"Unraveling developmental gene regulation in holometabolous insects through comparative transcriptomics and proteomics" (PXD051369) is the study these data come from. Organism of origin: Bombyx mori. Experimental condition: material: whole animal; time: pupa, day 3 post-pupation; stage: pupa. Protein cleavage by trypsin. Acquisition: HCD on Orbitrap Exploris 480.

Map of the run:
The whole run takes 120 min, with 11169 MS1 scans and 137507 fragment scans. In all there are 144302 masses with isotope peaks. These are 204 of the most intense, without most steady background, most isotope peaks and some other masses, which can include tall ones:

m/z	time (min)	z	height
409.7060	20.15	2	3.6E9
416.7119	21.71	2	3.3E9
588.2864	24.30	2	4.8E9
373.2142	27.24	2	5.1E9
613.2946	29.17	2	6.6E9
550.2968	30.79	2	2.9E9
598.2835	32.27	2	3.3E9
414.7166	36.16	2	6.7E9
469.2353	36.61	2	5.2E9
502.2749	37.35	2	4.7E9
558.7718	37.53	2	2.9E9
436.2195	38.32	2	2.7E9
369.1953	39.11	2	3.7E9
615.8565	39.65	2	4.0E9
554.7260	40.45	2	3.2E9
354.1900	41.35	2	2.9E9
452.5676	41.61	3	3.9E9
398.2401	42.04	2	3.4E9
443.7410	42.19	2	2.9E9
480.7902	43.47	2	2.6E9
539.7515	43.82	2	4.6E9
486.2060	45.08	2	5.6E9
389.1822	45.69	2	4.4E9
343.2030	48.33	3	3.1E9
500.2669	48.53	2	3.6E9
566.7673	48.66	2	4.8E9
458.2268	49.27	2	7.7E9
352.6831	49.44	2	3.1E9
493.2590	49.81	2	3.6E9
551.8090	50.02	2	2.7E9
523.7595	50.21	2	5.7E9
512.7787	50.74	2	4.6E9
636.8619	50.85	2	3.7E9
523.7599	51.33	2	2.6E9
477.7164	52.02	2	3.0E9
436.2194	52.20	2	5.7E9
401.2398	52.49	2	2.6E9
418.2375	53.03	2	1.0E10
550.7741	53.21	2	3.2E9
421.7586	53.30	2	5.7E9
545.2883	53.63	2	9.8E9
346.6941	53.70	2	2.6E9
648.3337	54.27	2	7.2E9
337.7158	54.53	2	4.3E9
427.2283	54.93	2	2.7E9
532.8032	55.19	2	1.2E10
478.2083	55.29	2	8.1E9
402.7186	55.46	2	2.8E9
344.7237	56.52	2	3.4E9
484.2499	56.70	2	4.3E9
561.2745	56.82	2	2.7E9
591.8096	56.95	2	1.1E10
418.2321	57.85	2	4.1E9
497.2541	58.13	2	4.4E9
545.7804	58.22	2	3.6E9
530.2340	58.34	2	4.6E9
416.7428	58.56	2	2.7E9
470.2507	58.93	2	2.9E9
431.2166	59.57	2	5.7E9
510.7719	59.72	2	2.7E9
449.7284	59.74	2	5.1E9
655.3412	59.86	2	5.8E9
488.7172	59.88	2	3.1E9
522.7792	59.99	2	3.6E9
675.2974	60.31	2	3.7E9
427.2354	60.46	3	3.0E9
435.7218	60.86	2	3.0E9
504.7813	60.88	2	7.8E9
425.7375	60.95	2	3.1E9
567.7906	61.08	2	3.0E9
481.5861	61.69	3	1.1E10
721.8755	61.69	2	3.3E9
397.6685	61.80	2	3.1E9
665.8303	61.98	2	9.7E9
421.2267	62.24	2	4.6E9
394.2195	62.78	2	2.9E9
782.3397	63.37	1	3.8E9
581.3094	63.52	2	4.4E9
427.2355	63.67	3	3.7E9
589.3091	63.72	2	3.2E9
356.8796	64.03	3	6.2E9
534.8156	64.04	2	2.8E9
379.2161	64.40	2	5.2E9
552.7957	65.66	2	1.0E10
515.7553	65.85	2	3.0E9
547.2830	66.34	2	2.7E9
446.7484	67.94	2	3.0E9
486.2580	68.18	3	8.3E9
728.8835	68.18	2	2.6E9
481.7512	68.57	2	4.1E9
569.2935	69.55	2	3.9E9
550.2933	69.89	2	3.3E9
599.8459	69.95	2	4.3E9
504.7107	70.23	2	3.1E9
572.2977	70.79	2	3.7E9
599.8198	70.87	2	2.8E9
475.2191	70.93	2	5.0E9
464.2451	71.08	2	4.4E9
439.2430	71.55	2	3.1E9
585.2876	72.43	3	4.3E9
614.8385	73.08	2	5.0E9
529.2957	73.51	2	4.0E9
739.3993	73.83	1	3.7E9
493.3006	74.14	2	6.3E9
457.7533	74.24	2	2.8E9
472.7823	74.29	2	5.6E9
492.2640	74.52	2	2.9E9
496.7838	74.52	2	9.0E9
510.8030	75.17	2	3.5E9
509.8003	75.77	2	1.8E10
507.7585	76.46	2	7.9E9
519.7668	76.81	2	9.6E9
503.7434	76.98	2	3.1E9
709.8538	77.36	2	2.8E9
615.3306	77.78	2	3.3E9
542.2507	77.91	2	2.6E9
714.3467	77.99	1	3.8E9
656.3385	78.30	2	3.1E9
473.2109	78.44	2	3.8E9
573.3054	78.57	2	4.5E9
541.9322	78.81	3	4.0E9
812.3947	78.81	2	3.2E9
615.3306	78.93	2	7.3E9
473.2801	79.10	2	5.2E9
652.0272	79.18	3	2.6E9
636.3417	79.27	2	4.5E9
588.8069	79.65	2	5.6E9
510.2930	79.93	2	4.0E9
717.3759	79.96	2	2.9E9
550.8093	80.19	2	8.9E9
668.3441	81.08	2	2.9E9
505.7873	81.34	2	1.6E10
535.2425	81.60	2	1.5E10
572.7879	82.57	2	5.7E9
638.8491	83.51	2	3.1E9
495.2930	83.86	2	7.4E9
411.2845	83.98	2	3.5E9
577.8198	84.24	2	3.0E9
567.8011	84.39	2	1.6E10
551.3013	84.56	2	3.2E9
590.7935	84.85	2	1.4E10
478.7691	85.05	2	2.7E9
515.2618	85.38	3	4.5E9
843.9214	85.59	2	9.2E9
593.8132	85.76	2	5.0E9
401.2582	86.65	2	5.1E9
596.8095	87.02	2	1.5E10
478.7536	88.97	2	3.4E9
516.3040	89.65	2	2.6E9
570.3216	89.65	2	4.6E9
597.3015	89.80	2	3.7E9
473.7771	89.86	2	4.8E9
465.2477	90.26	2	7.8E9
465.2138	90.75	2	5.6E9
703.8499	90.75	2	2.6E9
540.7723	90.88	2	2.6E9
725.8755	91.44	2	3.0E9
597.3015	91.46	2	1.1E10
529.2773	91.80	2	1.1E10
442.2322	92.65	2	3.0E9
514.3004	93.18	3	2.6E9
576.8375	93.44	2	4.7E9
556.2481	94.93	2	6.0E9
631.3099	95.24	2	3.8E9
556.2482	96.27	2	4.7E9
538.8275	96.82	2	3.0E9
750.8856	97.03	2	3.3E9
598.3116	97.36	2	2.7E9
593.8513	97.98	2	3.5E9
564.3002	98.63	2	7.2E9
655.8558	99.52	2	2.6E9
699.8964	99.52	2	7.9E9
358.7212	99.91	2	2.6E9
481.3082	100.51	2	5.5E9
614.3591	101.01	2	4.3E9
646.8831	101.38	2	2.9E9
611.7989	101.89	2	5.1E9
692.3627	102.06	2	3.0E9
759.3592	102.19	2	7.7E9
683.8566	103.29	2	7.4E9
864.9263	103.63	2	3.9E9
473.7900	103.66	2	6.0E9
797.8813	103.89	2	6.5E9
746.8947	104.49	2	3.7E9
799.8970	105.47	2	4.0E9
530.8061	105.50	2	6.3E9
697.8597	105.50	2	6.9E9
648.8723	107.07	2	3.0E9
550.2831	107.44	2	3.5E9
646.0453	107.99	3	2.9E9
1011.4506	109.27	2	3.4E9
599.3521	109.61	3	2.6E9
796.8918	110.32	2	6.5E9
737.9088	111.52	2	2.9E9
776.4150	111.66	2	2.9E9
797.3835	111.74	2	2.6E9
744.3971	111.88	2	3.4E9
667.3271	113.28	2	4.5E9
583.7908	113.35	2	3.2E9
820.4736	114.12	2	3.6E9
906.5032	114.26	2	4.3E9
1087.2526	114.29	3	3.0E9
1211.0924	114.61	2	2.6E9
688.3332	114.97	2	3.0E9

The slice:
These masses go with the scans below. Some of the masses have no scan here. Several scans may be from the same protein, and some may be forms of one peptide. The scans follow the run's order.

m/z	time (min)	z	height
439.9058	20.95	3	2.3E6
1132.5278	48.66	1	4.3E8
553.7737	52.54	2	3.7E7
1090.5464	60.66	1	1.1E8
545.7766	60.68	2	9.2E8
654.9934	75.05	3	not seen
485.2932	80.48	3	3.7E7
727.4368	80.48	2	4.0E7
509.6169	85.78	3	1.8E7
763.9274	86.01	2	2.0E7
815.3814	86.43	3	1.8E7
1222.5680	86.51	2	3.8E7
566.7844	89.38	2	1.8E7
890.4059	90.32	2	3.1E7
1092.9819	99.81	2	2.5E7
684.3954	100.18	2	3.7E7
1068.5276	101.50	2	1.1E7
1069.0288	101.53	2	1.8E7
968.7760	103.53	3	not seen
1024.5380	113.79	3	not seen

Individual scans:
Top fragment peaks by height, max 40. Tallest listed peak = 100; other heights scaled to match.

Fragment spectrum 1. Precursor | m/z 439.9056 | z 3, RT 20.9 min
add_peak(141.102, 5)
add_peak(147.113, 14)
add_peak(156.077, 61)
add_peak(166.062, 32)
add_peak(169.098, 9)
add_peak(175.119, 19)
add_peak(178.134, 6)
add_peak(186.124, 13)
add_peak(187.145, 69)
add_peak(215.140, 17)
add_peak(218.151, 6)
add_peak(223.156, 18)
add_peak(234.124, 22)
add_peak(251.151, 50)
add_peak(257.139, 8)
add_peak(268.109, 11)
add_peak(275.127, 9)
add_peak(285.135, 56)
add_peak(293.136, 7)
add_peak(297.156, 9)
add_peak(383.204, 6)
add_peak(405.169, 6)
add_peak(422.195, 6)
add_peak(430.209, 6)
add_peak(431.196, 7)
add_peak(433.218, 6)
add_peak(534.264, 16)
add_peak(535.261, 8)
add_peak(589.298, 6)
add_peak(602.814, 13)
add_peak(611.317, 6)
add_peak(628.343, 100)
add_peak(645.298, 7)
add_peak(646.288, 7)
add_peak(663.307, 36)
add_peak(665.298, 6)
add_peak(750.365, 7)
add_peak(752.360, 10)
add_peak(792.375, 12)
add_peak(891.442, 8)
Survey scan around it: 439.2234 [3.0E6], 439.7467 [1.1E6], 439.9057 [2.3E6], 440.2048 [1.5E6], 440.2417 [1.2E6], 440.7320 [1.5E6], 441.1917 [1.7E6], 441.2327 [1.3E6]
Top candidate: LGAK(+57.02)VTDDDKAK
Reliability: 0.35
Other contenders: nothing close
From: Delta-aminolevulinic acid dehydratase (692373, A0A8R2G9E3), if the peptide is right
Explained peaks: 147.11 y1, 602.81 y11^2+, 792.38 y7, 891.44 y8, 218.15 y2, 383.20 y10^3+

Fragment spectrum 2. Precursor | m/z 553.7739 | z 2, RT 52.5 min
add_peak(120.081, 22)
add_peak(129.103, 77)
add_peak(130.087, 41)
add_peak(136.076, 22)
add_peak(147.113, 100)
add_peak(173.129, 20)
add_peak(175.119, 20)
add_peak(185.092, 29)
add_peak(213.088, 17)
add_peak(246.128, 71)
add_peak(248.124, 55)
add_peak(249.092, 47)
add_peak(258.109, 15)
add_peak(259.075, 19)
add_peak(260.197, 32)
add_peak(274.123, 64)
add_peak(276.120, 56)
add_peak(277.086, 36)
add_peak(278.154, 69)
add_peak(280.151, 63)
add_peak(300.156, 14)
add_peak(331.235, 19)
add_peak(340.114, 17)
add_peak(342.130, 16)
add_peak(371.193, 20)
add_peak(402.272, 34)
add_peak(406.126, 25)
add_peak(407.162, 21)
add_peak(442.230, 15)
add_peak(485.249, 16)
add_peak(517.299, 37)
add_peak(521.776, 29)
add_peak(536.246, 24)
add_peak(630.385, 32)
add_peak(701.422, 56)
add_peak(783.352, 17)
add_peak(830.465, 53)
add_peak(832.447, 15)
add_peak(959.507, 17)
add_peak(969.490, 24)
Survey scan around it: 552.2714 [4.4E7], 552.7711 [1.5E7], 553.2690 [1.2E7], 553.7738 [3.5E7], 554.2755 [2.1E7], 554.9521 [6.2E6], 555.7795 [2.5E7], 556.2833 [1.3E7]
Top candidate: M(+15.99)EEALDAAIK
Reliability: 0.99
Other contenders: nothing close
From: Delta-aminolevulinic acid dehydratase (692373, A0A8R2G9E3)
Explained peaks: 147.11 y1, 129.10 y1-18, 701.42 y7, 830.47 y8, 249.09 a2, 130.09 y1-17, 517.30 y5, 277.09 b2, 402.27 y4, 260.20 y2, 630.39 y6, 521.78 precursor-64^2+, 406.13 b3, 371.19 ALDA internal, 259.08 b2-18, 331.24 y3, 959.51 y9, 783.35 b8-64, 213.09 b2-64, 342.13 b3-64, 258.11 DAA internal, 300.16 ALD internal

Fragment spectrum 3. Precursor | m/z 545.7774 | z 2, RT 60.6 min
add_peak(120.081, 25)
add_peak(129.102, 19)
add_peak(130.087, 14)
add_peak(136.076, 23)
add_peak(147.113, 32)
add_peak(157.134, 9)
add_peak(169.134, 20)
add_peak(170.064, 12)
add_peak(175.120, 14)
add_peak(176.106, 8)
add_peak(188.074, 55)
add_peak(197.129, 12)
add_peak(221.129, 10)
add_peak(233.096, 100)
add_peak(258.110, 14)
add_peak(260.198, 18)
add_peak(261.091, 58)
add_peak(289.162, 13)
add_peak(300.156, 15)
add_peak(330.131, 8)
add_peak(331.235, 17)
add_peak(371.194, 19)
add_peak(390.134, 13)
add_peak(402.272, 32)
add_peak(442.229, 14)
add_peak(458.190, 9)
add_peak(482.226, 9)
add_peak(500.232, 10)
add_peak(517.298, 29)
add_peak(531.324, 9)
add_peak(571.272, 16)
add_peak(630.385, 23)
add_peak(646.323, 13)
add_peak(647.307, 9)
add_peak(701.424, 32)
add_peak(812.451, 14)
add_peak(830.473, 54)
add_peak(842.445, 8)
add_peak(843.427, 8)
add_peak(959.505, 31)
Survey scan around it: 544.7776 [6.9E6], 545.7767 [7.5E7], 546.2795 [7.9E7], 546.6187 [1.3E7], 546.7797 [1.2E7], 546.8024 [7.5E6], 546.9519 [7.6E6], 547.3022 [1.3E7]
Relative to scan 2, this peptide measures about 15.99 Da lighter. Recurring here: scan 2's y2, y3, y4, y5, y6, y7, y8 and y9. Moved by the same mass: that scan's b2 to 261.09, b3 to 390.13.
Top candidate: MEEALDAAIK
Reliability: 0.99
Other contenders: nothing close
From: Delta-aminolevulinic acid dehydratase (692373, A0A8R2G9E3)
Explained peaks: 233.10 a2, 261.09 b2, 830.47 y8, 701.42 y7, 402.27 y4, 147.11 y1, 959.51 y9, 517.30 y5, 630.39 y6, 129.10 y1-18, 371.19 ALDA internal, 260.20 y2, 331.24 y3, 300.16 ALD internal, 130.09 y1-17, 812.45 y8-18, 258.11 DAA internal, 390.13 b3, 330.13 EEA internal

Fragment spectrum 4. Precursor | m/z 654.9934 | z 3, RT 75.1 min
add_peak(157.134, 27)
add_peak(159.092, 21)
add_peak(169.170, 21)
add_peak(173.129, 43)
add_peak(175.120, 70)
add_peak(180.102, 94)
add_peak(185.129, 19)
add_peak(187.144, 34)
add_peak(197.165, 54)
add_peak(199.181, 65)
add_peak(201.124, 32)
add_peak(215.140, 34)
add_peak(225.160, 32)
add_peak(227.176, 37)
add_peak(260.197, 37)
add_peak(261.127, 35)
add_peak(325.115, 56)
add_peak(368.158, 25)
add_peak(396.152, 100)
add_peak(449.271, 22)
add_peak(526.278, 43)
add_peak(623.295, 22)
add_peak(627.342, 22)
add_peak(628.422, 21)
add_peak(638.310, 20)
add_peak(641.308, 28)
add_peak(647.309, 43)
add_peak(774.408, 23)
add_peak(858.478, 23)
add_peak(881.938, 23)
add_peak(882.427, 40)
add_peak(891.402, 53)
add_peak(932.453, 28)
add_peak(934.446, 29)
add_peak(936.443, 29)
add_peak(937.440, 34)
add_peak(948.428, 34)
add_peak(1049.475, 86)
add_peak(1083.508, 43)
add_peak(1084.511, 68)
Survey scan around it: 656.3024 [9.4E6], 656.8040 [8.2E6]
Top candidate: VTDDDKAKMEEALDAAIK
Reliability: 0.60
Other contenders: VTNKQIC(+57.02)AGGLAGRDSC(+57.02)R (prob. 0.15)
More than one sequence is compatible with the scan.
From: Delta-aminolevulinic acid dehydratase (692373, A0A8R2G9E3), if the peptide is right
Explained peaks (first sequence): 173.13 a2, 260.20 y2, 201.12 b2, 932.45 y17^2+, 881.94 y16^2+

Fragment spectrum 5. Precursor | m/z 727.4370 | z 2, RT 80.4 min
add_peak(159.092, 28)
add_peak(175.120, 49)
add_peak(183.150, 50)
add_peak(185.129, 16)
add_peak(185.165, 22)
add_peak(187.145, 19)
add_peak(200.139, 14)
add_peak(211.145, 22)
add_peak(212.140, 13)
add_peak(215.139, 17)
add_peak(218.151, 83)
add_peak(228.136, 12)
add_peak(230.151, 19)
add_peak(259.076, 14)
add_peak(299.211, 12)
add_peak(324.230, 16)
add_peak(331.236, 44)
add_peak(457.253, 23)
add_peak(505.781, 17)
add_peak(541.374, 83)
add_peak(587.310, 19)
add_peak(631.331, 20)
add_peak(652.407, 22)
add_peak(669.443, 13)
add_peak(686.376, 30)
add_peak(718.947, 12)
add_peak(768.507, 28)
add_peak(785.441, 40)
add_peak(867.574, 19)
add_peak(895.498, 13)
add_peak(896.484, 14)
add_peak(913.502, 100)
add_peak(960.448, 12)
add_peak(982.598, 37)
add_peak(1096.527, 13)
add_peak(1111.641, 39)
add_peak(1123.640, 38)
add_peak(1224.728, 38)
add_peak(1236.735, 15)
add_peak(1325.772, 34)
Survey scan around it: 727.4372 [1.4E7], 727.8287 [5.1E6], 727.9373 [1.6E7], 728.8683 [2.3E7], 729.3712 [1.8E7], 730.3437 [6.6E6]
Top candidate: KTLEDVVQPIIAK
Reliability: 0.99
Other contenders: nothing close
From: Delta-aminolevulinic acid dehydratase (692373, A0A8R2G9E3)
Explained peaks: 913.50 b8, 541.37 y5, 218.15 y2, 183.15 PI-28 internal, 331.24 y3, 785.44 b7, 1111.64 y10, 1123.64 b10, 1224.73 y11, 982.60 y9, 1325.77 y12, 686.38 b6, 768.51 y7, 457.25 b8^2+, 211.15 PI internal, 652.41 y6-17, 230.15 b2, 867.57 y8, 587.31 b5, 187.15 TL-28 internal, 215.14 TL internal, 505.78 b9^2+, 185.13 IA internal, 324.23 PII internal, 1236.74 b11, 896.48 b8-17, 200.14 y2-18, 212.14 b2-18, 895.50 b8-18, 228.14 VQ internal

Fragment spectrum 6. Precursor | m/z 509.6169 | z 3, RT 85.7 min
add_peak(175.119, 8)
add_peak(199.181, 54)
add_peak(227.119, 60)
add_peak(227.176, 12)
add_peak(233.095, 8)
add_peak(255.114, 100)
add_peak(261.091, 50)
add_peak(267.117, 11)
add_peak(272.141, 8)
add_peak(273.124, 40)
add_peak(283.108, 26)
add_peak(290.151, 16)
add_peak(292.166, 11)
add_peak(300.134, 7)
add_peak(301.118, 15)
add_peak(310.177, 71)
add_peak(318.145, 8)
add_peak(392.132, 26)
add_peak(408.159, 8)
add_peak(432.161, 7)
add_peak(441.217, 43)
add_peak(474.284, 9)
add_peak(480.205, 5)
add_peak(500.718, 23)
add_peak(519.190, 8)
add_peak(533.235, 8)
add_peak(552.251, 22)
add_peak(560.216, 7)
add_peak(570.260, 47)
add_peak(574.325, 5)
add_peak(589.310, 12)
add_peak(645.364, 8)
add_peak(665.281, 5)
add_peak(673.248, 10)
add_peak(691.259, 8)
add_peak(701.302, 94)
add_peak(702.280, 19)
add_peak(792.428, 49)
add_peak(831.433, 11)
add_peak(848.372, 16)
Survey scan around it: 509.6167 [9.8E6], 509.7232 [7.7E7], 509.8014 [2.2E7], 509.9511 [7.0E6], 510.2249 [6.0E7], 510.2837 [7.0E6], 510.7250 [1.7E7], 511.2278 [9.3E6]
Top candidate: QKGPATLEIDWIR
Reliability: 0.90
Other contenders: nothing close
From: NADH:ubiquinone oxidoreductase intermediate-associated protein 30 domain-containing protein (101739791, A0A8R1WIW9)
Explained peaks: 589.31 y4, 292.17 b6^2+, 831.43 y6, 474.28 y3, 175.12 y1

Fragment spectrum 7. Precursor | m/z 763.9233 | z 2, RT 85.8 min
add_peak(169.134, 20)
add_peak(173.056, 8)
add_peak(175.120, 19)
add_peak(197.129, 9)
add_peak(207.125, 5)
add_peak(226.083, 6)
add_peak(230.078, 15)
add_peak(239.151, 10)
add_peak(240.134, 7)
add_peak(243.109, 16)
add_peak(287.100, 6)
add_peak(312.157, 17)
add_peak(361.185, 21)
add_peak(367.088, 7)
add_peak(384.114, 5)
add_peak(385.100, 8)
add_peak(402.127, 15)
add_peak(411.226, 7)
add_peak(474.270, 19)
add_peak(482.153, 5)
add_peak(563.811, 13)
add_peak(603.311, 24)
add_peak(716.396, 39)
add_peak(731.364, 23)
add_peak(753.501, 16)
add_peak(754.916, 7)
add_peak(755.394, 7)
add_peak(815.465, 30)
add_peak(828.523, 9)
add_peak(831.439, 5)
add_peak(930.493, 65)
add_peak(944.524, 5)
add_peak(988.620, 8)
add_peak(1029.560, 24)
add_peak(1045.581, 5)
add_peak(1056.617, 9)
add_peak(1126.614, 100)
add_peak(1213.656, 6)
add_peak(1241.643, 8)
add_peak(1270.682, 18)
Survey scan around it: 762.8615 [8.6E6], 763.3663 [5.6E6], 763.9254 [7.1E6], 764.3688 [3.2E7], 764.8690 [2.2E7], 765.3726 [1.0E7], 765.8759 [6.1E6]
Top candidate: QKGPATLEIDWIR
Reliability: 0.90
Other contenders: nothing close
From: NADH:ubiquinone oxidoreductase intermediate-associated protein 30 domain-containing protein (101739791, A0A8R1WIW9)
Explained peaks: 175.12 y1, 1270.68 y11, 239.15 b2-18, 240.13 b2-17, 754.92 precursor-18^2+, 1213.66 y10, 1045.58 y8, 831.44 y6, 944.52 y7
Likely interfering peptide: GDNDPVDVIEIGER/2 at m/z 764.37, with 173.06 b2, 287.10 b3, 361.19 y3, 402.13 b4, 474.27 y4, 603.31 y5, 716.40 y6, 815.47 y7, 930.49 y8, 1029.56 y9, 1126.61 y10, 1241.64 y11

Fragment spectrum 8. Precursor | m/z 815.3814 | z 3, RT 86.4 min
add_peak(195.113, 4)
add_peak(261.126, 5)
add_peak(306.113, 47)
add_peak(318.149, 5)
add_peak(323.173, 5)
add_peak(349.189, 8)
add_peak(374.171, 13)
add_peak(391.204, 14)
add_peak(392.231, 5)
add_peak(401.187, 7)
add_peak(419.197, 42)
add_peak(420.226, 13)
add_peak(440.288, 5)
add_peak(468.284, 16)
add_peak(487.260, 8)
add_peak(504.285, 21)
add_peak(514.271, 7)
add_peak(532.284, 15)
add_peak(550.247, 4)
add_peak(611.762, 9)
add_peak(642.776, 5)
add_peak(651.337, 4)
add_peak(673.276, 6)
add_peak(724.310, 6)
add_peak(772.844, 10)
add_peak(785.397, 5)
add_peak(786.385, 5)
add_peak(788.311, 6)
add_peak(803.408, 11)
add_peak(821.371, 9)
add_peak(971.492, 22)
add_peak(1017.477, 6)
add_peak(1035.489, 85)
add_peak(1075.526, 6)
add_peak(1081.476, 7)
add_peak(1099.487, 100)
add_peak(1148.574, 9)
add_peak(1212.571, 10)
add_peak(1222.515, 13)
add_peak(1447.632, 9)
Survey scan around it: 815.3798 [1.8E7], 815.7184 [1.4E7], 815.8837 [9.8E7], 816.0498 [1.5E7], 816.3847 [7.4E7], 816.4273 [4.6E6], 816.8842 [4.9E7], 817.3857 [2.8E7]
Top candidate: LYQGQGGVPPPGAPEDDDFKDEL
Reliability: 0.60
Other contenders: nothing close
From: Delta-aminolevulinic acid dehydratase (692373, A0A8R2G9E3), if the peptide is right
Explained peaks: 1222.52 y10, 803.41 b8, 772.84 y14^2+, 611.76 y10^2+, 1447.63 y13, 821.37 y15^2+, 724.31 y13^2+, 786.39 b8-17, 785.40 b8-18, 651.34 y5

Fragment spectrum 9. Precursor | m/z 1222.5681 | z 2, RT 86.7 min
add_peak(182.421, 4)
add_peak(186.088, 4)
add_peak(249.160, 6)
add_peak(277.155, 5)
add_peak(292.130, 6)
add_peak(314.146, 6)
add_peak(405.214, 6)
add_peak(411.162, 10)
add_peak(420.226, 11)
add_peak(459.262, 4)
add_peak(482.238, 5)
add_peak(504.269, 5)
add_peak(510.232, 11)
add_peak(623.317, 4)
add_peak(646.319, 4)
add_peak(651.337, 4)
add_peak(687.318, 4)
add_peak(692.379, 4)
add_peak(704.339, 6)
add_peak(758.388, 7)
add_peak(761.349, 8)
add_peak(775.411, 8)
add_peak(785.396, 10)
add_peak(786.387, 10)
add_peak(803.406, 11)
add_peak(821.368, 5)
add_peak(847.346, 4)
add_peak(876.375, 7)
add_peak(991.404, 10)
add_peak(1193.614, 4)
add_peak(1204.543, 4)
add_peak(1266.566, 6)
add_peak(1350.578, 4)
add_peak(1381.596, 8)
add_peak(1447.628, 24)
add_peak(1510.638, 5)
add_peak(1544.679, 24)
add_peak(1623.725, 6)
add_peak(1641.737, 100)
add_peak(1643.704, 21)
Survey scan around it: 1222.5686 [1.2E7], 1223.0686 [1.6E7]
Top candidate: LYQGQGGVPPPGAPEDDDFKDEL
Reliability: 0.90
Other contenders: nothing close
From: Delta-aminolevulinic acid dehydratase (692373, A0A8R2G9E3)
Explained peaks: 1641.74 y15, 1544.68 y14, 1447.63 y13, 420.23 PPPGA internal, 803.41 b8, 785.40 b8-18, 786.39 b8-17, 775.41 a8, 405.21 b3, 1623.73 y15-18, 704.34 b7, 249.16 a2, 314.15 QGQ internal, 292.13 YQ internal, 821.37 y15^2+, 504.27 y4, 277.16 b2, 1350.58 y12, 687.32 b7-17, 186.09 QG internal, 651.34 y5

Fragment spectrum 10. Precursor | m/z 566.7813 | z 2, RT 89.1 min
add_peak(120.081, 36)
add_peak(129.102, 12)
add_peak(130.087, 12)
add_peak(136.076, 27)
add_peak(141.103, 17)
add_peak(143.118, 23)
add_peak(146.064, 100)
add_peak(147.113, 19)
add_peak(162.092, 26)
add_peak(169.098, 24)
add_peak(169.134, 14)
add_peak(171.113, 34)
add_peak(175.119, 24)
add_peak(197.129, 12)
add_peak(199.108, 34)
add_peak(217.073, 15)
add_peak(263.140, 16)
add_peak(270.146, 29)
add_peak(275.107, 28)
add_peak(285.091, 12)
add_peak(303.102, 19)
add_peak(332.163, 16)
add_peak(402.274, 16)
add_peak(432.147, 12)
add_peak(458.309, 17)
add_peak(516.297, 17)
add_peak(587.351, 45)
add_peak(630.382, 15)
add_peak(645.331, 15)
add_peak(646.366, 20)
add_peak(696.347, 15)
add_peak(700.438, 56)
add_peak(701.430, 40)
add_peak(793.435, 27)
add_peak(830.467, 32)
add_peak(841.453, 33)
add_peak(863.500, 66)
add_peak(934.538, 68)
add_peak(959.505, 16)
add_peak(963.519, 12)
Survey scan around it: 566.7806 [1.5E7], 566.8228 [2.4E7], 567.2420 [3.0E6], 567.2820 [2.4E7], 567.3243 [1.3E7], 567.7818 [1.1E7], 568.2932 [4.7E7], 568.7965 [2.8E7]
Relative to scan 2, this peptide measures about 26.01 Da heavier. Recurring here: scan 2's y1, y4, y6, y7, y8 and y9. Moved by the same mass: scan 2's b2 to 303.10, b3 to 432.15.
Top candidate: (+26.02)-M(+15.99)EEALDAAIK
Reliability: 0.90
Other contenders: nothing close
From: Delta-aminolevulinic acid dehydratase (692373, A0A8R2G9E3)
Explained peaks: 146.06 a1, 701.43 y7, 830.47 y8, 275.11 a2, 303.10 b2, 147.11 y1, 402.27 y4, 959.51 y9, 630.38 y6, 432.15 b3, 129.10 y1-18, 130.09 y1-17, 285.09 b2-18

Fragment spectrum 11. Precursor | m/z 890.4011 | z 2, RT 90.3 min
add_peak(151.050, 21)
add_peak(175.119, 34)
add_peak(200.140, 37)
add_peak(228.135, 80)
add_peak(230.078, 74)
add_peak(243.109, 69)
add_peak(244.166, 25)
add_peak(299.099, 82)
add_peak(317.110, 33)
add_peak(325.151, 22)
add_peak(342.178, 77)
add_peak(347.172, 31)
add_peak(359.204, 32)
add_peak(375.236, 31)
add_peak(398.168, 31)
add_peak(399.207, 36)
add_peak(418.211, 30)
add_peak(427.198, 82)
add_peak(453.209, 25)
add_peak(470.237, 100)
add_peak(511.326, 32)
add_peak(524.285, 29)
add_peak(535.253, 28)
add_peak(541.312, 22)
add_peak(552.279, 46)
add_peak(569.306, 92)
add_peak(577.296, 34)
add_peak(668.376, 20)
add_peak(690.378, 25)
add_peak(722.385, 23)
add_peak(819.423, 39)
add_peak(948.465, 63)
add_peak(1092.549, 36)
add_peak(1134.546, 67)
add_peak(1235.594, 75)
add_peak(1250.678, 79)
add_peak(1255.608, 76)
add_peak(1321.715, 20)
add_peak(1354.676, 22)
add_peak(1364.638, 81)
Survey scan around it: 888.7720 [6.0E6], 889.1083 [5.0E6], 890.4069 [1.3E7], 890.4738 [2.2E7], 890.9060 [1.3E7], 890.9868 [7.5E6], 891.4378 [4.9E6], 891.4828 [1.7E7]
Top candidate: NDSVETWEEISDTVR
Reliability: 0.90
Other contenders: nothing close
From: NADH:ubiquinone oxidoreductase intermediate-associated protein 30 domain-containing protein (101739791, A0A8R1WIW9)
Explained peaks: 299.10 b3-18, 1364.64 y11, 1235.59 y10, 230.08 b2, 1134.55 y9, 948.47 y8, 819.42 y7, 577.30 y5, 175.12 y1, 317.11 b3, 375.24 y3, 398.17 b4-18, 690.38 y6

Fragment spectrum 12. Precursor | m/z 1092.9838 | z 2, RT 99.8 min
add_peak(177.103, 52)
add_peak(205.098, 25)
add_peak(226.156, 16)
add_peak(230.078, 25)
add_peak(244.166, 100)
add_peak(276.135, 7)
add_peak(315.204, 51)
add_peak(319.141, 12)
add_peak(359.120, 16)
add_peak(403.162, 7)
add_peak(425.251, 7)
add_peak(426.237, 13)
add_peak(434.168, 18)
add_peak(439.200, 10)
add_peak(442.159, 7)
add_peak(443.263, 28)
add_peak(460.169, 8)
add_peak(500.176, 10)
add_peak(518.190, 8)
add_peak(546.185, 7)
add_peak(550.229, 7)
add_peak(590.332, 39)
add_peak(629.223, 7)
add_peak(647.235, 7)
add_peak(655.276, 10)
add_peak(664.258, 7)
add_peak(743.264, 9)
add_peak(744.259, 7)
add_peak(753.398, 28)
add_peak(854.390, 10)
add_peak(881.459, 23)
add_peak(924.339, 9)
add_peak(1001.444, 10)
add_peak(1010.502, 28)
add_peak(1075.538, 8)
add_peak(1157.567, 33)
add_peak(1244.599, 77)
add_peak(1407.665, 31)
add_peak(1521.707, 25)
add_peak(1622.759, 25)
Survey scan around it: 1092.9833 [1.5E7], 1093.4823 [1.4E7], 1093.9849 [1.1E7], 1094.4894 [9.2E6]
Top candidate: GFNDETNYSFEQYFQAPK
Reliability: 0.99
Other contenders: nothing close
From: NADH:ubiquinone oxidoreductase intermediate-associated protein 30 domain-containing protein (101739791, A0A8R1WIW9)
Explained peaks: 244.17 y2, 1244.60 y10, 177.10 a2, 315.20 y3, 590.33 y5, 1157.57 y9, 1407.67 y11, 443.26 y4, 1010.50 y8, 753.40 y6, 230.08 ND internal, 1622.76 y13, 205.10 b2, 1521.71 y12, 881.46 y7, 434.17 b4, 359.12 NDE internal, 226.16 y2-18, 426.24 y4-17, 319.14 b3, 439.20 QYF internal, 924.34 b8-17, 460.17 NDET internal, 546.19 b5-17, 425.25 y4-18, 276.14 FQ internal, 664.26 b6, 647.24 b6-17

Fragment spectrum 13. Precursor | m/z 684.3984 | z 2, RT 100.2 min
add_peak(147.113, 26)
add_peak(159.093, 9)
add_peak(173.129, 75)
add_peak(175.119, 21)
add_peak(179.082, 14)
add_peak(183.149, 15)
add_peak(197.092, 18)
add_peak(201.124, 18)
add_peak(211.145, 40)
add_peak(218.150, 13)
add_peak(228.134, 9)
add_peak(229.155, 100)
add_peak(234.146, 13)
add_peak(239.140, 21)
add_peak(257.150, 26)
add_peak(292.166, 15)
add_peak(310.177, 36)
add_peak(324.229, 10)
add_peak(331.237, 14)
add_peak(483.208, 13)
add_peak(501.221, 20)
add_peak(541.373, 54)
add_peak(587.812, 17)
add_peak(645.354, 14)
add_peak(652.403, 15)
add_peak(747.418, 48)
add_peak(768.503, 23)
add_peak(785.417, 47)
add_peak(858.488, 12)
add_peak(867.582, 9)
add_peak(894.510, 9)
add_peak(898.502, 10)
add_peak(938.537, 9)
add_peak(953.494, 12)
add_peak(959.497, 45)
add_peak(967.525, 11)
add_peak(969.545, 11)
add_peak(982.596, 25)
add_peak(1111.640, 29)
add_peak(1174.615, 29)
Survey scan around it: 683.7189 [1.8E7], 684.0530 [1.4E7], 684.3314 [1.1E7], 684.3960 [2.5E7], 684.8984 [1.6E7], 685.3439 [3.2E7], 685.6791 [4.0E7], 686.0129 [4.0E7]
Against scan 5, the neutral mass is about 86.08 Da lighter. Recurring here: scan 5's y2, y3, y5, y7, y9 and y10. Moved by the same mass: scan 5's b5 to 501.22 (b4 here).
Top candidate: (+42.01)-TLEDVVQPIIAK
Reliability: 0.85
Other contenders: nothing close
From: Delta-aminolevulinic acid dehydratase (692373, A0A8R2G9E3)
Explained peaks: 229.16 a2, 541.37 y5, 211.15 PI internal, 1111.64 y10, 257.15 b2, 147.11 y1, 982.60 y9, 768.50 y7, 239.14 b2-18, 501.22 b4, 201.12 y2-17, 652.40 y6-17, 183.15 PI-28 internal, 331.24 y3, 483.21 b4-18, 218.15 y2, 324.23 PII internal, 228.13 VQ internal

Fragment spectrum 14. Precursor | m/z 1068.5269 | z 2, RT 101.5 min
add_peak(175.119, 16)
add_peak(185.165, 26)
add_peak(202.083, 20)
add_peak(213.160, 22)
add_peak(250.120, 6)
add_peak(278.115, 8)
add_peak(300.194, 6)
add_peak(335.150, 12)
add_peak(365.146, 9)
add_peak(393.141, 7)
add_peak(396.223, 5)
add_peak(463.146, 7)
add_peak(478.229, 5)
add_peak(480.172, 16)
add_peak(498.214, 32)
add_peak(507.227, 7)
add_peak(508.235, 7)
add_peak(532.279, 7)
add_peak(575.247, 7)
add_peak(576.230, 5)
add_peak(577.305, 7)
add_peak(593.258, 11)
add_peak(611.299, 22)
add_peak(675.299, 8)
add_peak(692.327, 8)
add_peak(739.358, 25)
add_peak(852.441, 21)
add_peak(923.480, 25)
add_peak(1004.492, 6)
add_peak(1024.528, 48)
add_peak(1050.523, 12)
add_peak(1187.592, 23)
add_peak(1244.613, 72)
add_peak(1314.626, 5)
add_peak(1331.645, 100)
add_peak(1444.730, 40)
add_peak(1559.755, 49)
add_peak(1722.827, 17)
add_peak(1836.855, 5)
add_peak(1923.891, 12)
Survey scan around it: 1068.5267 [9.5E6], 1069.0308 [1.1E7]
Top candidate: VLSNYDLSGYTALQIYC(+57.02)R
Reliability: 0.99
Other contenders: nothing close
From: NADH:ubiquinone oxidoreductase intermediate-associated protein 30 domain-containing protein (101739791, A0A8R1WIW9)
Explained peaks: 1331.65 y11, 1244.61 y10, 1559.76 y13, 1024.53 y8, 1444.73 y12, 498.21 y3, 185.17 a2, 739.36 y5, 923.48 y7, 1187.59 y9, 611.30 y4, 213.16 b2, 852.44 y6, 202.08 SN internal, 1722.83 y14, 175.12 y1, 480.17 SNYD internal, 1923.89 y16, 335.15 y2, 365.15 SNY internal, 692.33 b6, 278.12 NY internal, 675.30 b6-17, 393.14 NYD internal, 577.31 b5, 300.19 b3, 250.12 NY-28 internal, 1314.63 y11-17, 396.22 b4-18, 478.23 LSNY internal, 1836.86 y15

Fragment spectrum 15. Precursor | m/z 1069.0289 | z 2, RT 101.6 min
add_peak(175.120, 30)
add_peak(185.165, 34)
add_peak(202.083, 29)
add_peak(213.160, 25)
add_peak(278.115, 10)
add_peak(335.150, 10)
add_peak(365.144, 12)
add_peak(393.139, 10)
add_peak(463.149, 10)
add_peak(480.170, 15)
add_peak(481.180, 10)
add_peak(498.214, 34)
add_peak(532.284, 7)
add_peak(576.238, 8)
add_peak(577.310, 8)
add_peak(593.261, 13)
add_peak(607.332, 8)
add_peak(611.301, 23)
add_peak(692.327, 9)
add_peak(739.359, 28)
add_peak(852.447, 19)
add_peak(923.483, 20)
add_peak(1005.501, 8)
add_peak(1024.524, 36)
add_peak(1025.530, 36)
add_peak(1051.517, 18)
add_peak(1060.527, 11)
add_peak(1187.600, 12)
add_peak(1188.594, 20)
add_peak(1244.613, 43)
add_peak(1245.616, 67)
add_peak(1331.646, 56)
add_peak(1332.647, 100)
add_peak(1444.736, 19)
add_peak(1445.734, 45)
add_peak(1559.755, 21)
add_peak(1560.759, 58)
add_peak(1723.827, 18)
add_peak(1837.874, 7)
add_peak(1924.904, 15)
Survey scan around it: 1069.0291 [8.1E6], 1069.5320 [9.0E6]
Top candidate: VLSNYDLSGYTALQIYC(+57.02)R isolated at M+1
Reliability: 0.99
Other contenders: nothing close
From: NADH:ubiquinone oxidoreductase intermediate-associated protein 30 domain-containing protein (101739791, A0A8R1WIW9)
Explained peaks: 1332.65 y11 iso1, 1245.62 y10 iso1, 1560.76 y13 iso1, 1331.65 y11, 1445.73 y12 iso1, 1244.61 y10, 1025.53 y8 iso1, 1024.52 y8, 498.21 y3, 185.17 a2, 175.12 y1, 202.08 SN internal, 739.36 y5, 213.16 b2, 611.30 y4, 1559.76 y13, 1188.59 y9 iso1, 923.48 y7, 852.45 y6, 1444.74 y12, 480.17 SNYD internal, 1187.60 y9, 365.14 SNY internal, 393.14 NYD internal, 335.15 y2, 278.12 NY internal, 692.33 b6

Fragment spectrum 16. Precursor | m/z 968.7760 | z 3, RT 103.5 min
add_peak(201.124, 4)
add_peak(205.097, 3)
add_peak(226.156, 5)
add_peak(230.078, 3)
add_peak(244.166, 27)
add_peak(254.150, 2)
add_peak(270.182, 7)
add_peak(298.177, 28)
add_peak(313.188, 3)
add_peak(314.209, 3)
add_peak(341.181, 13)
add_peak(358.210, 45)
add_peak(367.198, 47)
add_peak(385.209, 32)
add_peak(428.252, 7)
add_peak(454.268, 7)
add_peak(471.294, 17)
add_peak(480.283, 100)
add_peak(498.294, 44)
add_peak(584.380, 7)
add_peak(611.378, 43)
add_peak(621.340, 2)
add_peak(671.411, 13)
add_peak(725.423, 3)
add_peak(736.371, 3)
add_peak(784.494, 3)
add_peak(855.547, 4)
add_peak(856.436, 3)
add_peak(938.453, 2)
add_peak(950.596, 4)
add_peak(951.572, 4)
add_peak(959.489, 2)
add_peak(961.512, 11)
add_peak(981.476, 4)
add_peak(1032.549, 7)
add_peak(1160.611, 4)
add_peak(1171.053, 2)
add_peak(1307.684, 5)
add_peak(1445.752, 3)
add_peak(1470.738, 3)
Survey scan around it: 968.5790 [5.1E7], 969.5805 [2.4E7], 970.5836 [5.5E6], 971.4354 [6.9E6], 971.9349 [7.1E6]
Top candidate: GFNDETNYSFEQYFQAPKDEFAVR isolated at M+2
Reliability: 0.85
Other contenders: nothing close
From: NADH:ubiquinone oxidoreductase intermediate-associated protein 30 domain-containing protein (101739791, A0A8R1WIW9)
Explained peaks: 961.51 y8, 1032.55 y9, 1307.68 y11, 981.48 y16^2+, 1160.61 y10, 1470.74 y12, 736.37 y6, 205.10 b2, 621.34 y5

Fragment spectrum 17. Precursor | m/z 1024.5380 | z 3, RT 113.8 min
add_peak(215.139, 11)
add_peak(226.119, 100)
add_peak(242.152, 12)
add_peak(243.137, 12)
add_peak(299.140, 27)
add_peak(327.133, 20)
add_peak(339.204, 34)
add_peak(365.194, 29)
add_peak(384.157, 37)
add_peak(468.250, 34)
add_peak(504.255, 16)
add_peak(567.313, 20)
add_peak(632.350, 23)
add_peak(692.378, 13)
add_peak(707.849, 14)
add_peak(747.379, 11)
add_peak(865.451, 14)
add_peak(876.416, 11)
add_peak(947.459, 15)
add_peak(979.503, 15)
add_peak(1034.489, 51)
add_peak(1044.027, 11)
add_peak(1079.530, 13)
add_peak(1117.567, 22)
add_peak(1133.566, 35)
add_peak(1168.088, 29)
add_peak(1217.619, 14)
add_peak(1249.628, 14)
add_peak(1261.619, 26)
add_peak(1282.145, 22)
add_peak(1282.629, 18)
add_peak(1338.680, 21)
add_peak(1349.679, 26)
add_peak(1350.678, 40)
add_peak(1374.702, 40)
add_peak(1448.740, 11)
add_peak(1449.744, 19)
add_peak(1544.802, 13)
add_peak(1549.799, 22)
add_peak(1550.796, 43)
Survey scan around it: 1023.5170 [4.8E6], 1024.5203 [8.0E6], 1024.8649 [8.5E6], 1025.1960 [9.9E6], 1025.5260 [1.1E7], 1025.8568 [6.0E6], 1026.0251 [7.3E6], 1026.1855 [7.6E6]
Top candidate: GIPQIEVTFEIDANGILQVSAEDKGTGNR
Reliability: 0.90
Other contenders: nothing close
From: Delta-aminolevulinic acid dehydratase (692373, A0A8R2G9E3)
Explained peaks: 226.12 PQ internal, 1034.49 y10, 1374.70 y13, 1133.57 y11, 468.25 PQIE internal, 339.20 IPQ internal, 1168.09 y22^2+, 1261.62 y12, 632.35 y6, 1282.15 y24^2+, 1117.57 y21^2+, 1338.68 y25^2+, 567.31 PQIEV internal, 504.26 y5, 979.50 y19^2+, 947.46 y9, 865.45 y17^2+, 1217.62 y23^2+, 1544.80 y15, 242.15 QI internal, 243.14 IE internal, 215.14 IE-28 internal, 1044.03 y20^2+, 747.38 y7, 876.42 y8

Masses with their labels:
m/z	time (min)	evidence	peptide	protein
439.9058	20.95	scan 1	LGAK(+57.02)VTDDDKAK (only a guess)	Delta-aminolevulinic acid dehydratase (A0A8R2G9E3), if the peptide is right
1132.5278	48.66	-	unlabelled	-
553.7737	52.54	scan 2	M(+15.99)EEALDAAIK	Delta-aminolevulinic acid dehydratase (A0A8R2G9E3)
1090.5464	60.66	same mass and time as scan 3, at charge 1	MEEALDAAIK	Delta-aminolevulinic acid dehydratase (A0A8R2G9E3)
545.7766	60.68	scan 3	MEEALDAAIK	Delta-aminolevulinic acid dehydratase (A0A8R2G9E3)
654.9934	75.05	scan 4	VTDDDKAKMEEALDAAIK (uncertain)	Delta-aminolevulinic acid dehydratase (A0A8R2G9E3), if the peptide is right
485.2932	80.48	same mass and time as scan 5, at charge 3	KTLEDVVQPIIAK	Delta-aminolevulinic acid dehydratase (A0A8R2G9E3)
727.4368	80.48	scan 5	KTLEDVVQPIIAK	Delta-aminolevulinic acid dehydratase (A0A8R2G9E3)
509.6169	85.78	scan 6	QKGPATLEIDWIR	NADH:ubiquinone oxidoreductase intermediate-associated protein 30 domain-containing protein (A0A8R1WIW9)
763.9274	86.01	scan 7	QKGPATLEIDWIR	NADH:ubiquinone oxidoreductase intermediate-associated protein 30 domain-containing protein (A0A8R1WIW9)
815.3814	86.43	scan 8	LYQGQGGVPPPGAPEDDDFKDEL (uncertain)	Delta-aminolevulinic acid dehydratase (A0A8R2G9E3), if the peptide is right
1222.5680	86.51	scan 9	LYQGQGGVPPPGAPEDDDFKDEL	Delta-aminolevulinic acid dehydratase (A0A8R2G9E3)
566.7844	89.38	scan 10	(+26.02)-M(+15.99)EEALDAAIK	Delta-aminolevulinic acid dehydratase (A0A8R2G9E3)
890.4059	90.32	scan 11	NDSVETWEEISDTVR	NADH:ubiquinone oxidoreductase intermediate-associated protein 30 domain-containing protein (A0A8R1WIW9)
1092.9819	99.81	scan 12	GFNDETNYSFEQYFQAPK	NADH:ubiquinone oxidoreductase intermediate-associated protein 30 domain-containing protein (A0A8R1WIW9)
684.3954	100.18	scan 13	(+42.01)-TLEDVVQPIIAK	Delta-aminolevulinic acid dehydratase (A0A8R2G9E3)
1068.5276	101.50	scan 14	VLSNYDLSGYTALQIYC(+57.02)R	NADH:ubiquinone oxidoreductase intermediate-associated protein 30 domain-containing protein (A0A8R1WIW9)
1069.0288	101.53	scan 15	VLSNYDLSGYTALQIYC(+57.02)R isolated at M+1	NADH:ubiquinone oxidoreductase intermediate-associated protein 30 domain-containing protein (A0A8R1WIW9)
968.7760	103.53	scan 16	GFNDETNYSFEQYFQAPKDEFAVR isolated at M+2	NADH:ubiquinone oxidoreductase intermediate-associated protein 30 domain-containing protein (A0A8R1WIW9)
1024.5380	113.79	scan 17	GIPQIEVTFEIDANGILQVSAEDKGTGNR	Delta-aminolevulinic acid dehydratase (A0A8R2G9E3)

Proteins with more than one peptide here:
- Scans 2, 3, 5, 9, 10, 13 and 17: 5 peptides of Delta-aminolevulinic acid dehydratase (692373, A0A8R2G9E3). These scans cover residues 797-825, 898-907 and 925-960 of its 960 residues. Scans 1, 4 and 8 may belong here too.
- Scans 6, 7, 11, 12, 14, 15 and 16: 5 peptides of NADH:ubiquinone oxidoreductase intermediate-associated protein 30 domain-containing protein (101739791, A0A8R1WIW9). These scans cover residues 44-58, 98-115, 131-154 and 198-210 of its 214 residues.